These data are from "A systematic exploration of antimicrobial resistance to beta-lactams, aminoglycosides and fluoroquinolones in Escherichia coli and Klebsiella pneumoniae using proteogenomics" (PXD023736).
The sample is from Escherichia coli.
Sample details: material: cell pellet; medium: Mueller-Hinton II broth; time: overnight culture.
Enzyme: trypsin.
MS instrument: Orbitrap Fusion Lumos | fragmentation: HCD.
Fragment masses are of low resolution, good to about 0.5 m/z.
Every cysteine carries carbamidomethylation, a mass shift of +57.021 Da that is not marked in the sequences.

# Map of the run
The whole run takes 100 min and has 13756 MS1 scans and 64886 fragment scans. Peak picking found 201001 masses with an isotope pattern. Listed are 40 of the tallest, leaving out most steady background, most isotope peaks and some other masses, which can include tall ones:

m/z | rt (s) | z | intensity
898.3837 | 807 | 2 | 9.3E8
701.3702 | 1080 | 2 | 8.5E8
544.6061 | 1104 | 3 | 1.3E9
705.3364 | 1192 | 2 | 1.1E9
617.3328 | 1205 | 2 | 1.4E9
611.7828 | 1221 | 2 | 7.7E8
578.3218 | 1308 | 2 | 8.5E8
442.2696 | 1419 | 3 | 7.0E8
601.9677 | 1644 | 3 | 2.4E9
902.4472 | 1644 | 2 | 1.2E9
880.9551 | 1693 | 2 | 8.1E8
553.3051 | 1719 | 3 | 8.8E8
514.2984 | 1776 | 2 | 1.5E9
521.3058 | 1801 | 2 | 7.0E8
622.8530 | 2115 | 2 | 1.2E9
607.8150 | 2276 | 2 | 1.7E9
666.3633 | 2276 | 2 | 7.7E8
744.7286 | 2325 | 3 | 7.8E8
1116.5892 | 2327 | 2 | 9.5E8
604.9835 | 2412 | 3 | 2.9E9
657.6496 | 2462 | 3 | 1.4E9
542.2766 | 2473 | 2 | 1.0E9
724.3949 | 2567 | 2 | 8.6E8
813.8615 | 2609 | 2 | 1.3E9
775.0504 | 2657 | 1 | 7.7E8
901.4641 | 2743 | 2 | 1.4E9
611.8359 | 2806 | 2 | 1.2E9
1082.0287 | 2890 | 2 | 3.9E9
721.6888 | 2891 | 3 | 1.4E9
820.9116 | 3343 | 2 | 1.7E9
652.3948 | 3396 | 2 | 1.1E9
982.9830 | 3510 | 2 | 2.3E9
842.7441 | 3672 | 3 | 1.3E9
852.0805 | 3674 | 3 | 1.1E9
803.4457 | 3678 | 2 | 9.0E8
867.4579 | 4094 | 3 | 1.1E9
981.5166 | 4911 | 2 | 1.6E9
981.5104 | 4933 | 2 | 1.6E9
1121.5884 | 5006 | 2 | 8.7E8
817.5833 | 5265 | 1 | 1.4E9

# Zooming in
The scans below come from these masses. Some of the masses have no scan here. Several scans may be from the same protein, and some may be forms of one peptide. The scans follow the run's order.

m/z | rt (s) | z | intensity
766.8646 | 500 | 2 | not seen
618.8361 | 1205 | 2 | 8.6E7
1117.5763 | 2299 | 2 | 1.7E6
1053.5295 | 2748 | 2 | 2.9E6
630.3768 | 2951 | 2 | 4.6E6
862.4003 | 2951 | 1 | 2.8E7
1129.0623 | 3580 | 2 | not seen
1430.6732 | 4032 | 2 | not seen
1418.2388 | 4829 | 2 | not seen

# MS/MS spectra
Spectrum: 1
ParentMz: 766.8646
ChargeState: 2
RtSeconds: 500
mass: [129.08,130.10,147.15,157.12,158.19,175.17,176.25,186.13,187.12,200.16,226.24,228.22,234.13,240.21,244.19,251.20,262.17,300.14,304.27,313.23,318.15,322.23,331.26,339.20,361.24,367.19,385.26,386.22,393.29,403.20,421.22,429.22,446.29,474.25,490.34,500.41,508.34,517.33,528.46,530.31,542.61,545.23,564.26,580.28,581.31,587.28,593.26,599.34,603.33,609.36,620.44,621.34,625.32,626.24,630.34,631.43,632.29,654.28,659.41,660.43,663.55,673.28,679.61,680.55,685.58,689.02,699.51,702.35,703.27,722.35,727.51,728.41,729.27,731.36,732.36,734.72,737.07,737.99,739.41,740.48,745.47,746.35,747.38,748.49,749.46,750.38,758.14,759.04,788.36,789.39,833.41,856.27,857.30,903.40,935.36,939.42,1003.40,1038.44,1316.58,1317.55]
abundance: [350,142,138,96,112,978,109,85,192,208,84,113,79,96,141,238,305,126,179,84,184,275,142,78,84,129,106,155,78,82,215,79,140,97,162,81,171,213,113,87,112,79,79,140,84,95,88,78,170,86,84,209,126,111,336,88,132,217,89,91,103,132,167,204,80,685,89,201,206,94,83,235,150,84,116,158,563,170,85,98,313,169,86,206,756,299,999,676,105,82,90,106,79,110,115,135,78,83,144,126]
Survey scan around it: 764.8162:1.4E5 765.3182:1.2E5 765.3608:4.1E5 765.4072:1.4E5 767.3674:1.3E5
Likeliest peptide: RGFPGDDEEAQRR, probability 0.99
From: Exodeoxyribonuclease III (xthA, P09030)
Explained peaks:
758.14  prec-H2O++
175.17  y1
689.02  y12++
129.08  a1
630.34  b6
745.47  b7
728.41  b7-NH3
746.35  b7 isotope
331.26  y2
903.40  y7
788.36  y6
157.12  y1-H2O
660.43  y11++
659.41  y5
631.43  b6 isotope
530.31  y4
186.13  a2
361.24  b3
313.23  y2-H2O
1003.40  b9

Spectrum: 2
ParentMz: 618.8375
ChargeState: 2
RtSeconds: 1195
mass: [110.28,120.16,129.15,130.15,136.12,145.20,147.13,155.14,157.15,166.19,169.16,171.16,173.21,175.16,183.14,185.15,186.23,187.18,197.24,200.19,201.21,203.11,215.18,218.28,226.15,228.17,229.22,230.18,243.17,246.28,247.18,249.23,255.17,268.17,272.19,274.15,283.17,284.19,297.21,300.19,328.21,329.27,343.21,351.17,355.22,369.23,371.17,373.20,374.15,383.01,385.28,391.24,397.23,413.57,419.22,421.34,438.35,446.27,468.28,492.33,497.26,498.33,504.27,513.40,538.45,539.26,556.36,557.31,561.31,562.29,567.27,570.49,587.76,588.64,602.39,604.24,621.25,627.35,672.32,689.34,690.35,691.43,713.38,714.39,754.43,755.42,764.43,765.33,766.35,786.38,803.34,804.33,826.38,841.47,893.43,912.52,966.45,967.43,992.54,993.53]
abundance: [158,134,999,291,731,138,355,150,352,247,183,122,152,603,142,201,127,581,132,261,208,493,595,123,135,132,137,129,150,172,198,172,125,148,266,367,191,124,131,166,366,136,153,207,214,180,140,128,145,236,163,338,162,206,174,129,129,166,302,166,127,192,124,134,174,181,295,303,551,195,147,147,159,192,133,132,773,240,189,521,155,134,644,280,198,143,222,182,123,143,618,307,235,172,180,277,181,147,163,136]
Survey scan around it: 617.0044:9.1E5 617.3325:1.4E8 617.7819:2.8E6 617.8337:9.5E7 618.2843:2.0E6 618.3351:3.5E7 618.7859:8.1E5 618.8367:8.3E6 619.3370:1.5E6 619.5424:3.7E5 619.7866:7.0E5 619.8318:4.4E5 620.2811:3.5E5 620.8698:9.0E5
Likeliest peptide: AGAKGSKVFSER, probability 0.75
From: Nitrate/nitrite response regulator protein NarP (narP, P31802), if the peptide is right
Explained peaks:
129.15  b2
175.16  y1
328.21  b4
157.15  y1-H2O
391.24  y3
200.19  b3
538.45  y4
300.19  a4
385.28  b5
120.16  Imm-F
373.20  y3-H2O

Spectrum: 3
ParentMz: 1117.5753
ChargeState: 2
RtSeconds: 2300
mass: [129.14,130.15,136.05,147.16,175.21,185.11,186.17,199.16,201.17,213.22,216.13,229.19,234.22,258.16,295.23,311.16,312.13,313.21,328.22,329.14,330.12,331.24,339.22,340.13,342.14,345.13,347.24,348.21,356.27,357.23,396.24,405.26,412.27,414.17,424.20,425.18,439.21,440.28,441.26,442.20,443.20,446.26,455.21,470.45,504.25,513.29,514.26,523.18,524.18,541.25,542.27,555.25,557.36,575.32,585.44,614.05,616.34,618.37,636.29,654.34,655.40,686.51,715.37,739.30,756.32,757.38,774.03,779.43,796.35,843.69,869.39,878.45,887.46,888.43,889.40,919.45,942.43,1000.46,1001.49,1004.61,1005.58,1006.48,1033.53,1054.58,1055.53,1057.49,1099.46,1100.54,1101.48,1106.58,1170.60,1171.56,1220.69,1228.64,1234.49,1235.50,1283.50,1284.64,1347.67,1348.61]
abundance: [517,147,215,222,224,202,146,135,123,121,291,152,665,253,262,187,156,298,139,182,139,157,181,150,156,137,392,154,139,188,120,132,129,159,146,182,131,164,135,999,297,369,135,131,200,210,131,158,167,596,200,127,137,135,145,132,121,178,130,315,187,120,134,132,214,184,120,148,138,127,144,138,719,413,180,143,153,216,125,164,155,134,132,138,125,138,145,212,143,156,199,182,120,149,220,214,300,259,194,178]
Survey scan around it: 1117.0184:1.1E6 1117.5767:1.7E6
Likeliest peptide: KINM(+15.99)M(+15.99)EQVLDIPSQEVISK, probability 0.99
From: Protein QmcA (qmcA, P0AA55)
Explained peaks:
887.46  y8
234.22  y2
129.14  y1-H2O
888.43  y8 isotope
347.24  y3
446.26  y4
216.13  y2-H2O
147.16  y1
1234.49  b10
1000.46  y9
1235.50  b10 isotope
1347.67  b11
339.22  b3-NH3
1348.61  b11 isotope
1228.64  y11
779.43  b6
328.22  a3
356.27  b3
557.36  y5-H2O
575.32  y5
1001.49  y9 isotope

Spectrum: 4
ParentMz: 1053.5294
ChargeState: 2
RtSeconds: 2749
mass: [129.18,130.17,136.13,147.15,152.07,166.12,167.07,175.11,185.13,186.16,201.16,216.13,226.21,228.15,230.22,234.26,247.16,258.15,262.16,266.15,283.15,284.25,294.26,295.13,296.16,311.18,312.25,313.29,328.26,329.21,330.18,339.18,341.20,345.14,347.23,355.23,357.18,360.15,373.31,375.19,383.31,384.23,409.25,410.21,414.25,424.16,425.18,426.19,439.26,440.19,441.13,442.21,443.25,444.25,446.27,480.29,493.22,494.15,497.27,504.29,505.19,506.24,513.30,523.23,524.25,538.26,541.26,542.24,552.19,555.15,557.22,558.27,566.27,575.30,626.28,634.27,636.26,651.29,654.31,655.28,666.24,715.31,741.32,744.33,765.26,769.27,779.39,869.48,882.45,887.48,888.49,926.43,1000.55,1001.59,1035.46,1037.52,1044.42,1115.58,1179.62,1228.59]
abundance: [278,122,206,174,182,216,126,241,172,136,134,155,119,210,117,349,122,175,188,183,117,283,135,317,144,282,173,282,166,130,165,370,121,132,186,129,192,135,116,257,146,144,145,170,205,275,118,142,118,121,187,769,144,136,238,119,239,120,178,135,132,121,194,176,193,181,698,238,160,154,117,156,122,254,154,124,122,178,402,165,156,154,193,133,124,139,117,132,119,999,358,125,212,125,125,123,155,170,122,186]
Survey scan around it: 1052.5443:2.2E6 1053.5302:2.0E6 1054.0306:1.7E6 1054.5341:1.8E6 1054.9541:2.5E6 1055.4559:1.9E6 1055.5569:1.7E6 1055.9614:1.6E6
Against scan 3, the neutral mass is about 128.09 Da lighter. The peaks in common include scan 3's y1, y2, y3, y4, y5, y8, y9 and y11. Shifted by that mass: scan 3's b3 to 228.15 (b2 here), b6 to 651.29 (b5 here).
Likeliest peptide: INM(+15.99)M(+15.99)EQVLDIPSQEVISK, probability 0.99
From: Protein QmcA (qmcA, P0AA55)
Explained peaks:
887.48  y8
888.49  y8 isotope
234.26  y2
375.19  b3
575.30  y5
446.27  y4
1000.55  y9
228.15  b2
357.18  b3-H2O
347.23  y3
1228.59  y11
651.29  b5
147.15  y1
1115.58  y10
330.18  y3-NH3
558.27  y5-NH3 or y10++
1044.42  prec-H2O++
216.13  y2-H2O
869.48  y8-H2O
1001.59  y9 isotope
634.27  b5-NH3
779.39  b6

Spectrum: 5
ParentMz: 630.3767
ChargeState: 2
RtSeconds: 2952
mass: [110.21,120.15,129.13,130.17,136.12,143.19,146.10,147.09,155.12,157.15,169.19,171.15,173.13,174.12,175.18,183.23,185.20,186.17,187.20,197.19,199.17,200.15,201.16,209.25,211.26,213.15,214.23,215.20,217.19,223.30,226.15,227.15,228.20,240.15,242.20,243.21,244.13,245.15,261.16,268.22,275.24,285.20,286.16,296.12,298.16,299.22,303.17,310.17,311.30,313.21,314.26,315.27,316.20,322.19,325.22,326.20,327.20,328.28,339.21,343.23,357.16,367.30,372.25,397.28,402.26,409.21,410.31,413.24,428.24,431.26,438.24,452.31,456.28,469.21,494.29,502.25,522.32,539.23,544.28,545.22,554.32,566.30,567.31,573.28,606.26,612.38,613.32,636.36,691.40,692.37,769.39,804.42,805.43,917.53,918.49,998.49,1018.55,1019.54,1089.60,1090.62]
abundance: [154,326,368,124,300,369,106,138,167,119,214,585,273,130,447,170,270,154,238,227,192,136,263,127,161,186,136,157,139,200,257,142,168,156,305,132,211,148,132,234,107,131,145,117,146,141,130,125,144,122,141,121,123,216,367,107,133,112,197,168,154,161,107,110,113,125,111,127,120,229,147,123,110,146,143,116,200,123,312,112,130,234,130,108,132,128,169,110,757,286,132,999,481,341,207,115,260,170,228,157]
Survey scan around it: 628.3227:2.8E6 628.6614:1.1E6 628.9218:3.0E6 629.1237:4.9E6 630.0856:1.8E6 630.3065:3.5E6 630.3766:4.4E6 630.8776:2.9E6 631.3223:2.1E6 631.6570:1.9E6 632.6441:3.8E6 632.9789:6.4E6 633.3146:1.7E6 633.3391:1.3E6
Likeliest peptide: VAATILFLQQR, probability 0.99
From: Nitrate/nitrite response regulator protein NarP (narP, P31802)
Explained peaks:
804.42  y6
691.40  y5
171.15  b2
805.43  y6 isotope
175.18  y1
143.19  a2
325.22  b4-H2O
917.53  y7
120.15  Imm-F
544.28  y4
242.20  b3
692.37  y5 isotope
1018.55  y8
431.26  y3
1089.60  y9
918.49  y7 isotope
1019.54  y8 isotope
343.23  b4
1090.62  y9 isotope
438.24  b5-H2O
286.16  y2-NH3
285.20  y2-H2O
303.17  y2
413.24  y3-H2O
545.22  y4 isotope
456.28  b5

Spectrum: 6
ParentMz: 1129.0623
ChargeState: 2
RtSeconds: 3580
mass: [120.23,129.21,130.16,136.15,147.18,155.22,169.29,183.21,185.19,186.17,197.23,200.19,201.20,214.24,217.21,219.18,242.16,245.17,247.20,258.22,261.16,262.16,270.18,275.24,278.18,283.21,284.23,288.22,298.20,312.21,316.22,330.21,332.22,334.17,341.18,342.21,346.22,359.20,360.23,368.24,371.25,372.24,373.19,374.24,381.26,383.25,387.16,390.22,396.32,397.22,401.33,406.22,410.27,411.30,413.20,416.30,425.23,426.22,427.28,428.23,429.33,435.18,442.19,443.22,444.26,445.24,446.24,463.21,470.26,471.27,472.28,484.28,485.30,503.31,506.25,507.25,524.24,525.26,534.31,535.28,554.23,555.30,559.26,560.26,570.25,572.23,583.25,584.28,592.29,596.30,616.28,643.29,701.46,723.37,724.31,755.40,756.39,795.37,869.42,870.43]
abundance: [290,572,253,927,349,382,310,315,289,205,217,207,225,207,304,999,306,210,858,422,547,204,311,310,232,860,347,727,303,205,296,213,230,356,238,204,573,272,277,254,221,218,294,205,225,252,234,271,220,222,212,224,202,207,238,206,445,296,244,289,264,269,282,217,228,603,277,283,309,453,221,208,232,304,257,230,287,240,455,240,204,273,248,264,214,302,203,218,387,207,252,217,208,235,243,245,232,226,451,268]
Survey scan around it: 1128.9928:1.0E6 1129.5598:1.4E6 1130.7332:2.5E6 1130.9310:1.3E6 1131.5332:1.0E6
Likeliest peptide: M(+15.99)VSEAIASGDIQAVNYFVAQK, probability 0.99
From: Protein QmcA (qmcA, P0AA55)
Explained peaks:
219.18  a2
136.15  Imm-Y
247.20  b2
445.24  y4
346.22  y3
129.21  y1-H2O
534.31  b5
869.42  y7
592.29  y5
334.17  b3
147.18  y1
275.24  y2
316.22  b3-H2O
463.21  b4
435.18  a4
870.43  y7 isotope
506.25  a5
755.40  y6

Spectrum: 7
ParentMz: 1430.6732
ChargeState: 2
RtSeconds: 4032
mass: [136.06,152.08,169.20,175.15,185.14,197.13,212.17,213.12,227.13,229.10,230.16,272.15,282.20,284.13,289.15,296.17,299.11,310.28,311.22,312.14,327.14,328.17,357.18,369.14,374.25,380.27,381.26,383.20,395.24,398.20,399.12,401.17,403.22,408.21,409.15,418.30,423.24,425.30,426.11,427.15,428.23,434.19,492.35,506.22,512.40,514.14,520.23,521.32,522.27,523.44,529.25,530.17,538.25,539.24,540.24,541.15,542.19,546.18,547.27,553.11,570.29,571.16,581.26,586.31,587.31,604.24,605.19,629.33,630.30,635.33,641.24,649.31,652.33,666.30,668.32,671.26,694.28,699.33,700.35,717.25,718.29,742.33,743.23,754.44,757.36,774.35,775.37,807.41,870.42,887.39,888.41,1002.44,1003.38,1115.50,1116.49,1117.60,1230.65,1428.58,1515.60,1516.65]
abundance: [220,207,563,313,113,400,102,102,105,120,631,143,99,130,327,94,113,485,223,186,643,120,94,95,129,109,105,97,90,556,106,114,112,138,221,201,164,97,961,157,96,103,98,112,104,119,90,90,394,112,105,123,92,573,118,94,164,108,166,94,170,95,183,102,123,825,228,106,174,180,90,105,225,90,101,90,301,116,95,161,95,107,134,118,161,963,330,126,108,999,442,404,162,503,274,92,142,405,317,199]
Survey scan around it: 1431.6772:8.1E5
Likeliest peptide: DNPVLIM(+15.99)GDM(+15.99)NISPTDLDIGIGEENR, probability 0.99
From: Exodeoxyribonuclease III (xthA, P09030)
Explained peaks:
887.39  y8
774.35  y7
426.11  b4
604.24  y5
327.14  b3
230.16  b2
539.24  b5
398.20  a4
1115.50  y10
888.41  y8 isotope
1428.58  y13
1002.44  y9
522.27  b5-NH3
775.37  y7 isotope
289.15  y2
1515.60  y14
175.15  y1
1116.49  y10 isotope
605.19  y5 isotope
652.33  b6
409.15  b4-NH3
418.30  y3
1516.65  y14 isotope
635.33  b6-NH3
547.27  y4
1003.38  y9 isotope
717.25  y6
757.36  y7-NH3
427.15  b4 isotope
272.15  y2-NH3
1230.65  y11
408.21  b4-H2O
530.17  y4-NH3
540.24  b5 isotope
699.33  y6-H2O
401.17  y3-NH3
299.11  a3
523.44  b5-NH3 isotope
870.42  y8-NH3
529.25  y4-H2O
718.29  y6 isotope
521.32  b5-H2O

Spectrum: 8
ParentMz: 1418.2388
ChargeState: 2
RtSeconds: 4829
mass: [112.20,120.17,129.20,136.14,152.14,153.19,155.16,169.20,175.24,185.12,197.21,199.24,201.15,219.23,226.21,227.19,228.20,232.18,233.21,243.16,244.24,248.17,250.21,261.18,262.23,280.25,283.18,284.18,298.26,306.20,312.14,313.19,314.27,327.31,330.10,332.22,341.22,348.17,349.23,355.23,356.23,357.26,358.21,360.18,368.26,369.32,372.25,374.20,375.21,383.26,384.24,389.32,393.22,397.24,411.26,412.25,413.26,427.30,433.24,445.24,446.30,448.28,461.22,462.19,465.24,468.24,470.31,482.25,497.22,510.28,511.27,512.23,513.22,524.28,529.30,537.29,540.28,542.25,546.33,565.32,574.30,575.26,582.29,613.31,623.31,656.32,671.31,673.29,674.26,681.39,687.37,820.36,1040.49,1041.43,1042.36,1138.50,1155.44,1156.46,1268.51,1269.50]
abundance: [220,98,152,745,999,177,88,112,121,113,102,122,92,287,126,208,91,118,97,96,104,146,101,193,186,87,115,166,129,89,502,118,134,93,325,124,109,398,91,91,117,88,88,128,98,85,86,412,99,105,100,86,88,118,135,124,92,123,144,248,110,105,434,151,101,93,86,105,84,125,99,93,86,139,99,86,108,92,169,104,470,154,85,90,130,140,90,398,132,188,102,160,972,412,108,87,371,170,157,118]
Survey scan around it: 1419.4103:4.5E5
Likeliest peptide: IIM(+15.99)AEIPSLLGNVTVIN(+0.98)GYFPQGESR, probability 0.90
From: Exodeoxyribonuclease III (xthA, P09030)
Explained peaks:
1040.49  y9
136.14  Imm-Y
574.30  b5
374.20  b3
1041.43  y9 isotope
673.29  y6
1155.44  y10
445.24  b4
227.19  b2
1156.46  y10 isotope
546.33  a5
820.36  y7
1268.51  y11
575.26  b5 isotope
656.32  y6-NH3
674.26  y6 isotope
427.30  b4-H2O
199.24  a2
175.24  y1
1269.50  y11 isotope
356.23  b3-H2O
448.28  y4
687.37  b6
375.21  b3 isotope
120.17  Imm-F
1138.50  y10-NH3

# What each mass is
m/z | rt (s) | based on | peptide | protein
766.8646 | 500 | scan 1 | RGFPGDDEEAQRR | xthA
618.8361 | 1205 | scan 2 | AGAKGSKVFSER (uncertain) | narP, if the peptide is right
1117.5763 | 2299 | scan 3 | KINM(+15.99)M(+15.99)EQVLDIPSQEVISK | qmcA
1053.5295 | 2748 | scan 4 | INM(+15.99)M(+15.99)EQVLDIPSQEVISK | qmcA
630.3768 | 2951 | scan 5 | VAATILFLQQR | narP
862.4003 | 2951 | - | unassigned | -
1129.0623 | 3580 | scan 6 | M(+15.99)VSEAIASGDIQAVNYFVAQK | qmcA
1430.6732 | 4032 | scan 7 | DNPVLIM(+15.99)GDM(+15.99)NISPTDLDIGIGEENR | xthA
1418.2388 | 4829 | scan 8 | IIM(+15.99)AEIPSLLGNVTVIN(+0.98)GYFPQGESR | xthA

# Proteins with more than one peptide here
- Scans 1, 7 and 8: 3 peptides of Exodeoxyribonuclease III (xthA, P09030). These scans cover residues 78-116 and 143-168 of its 268 residues.
- Scans 3, 4 and 6: 3 peptides of Protein QmcA (qmcA, P0AA55). These scans cover residues 58-76 and 238-258 of its 305 residues.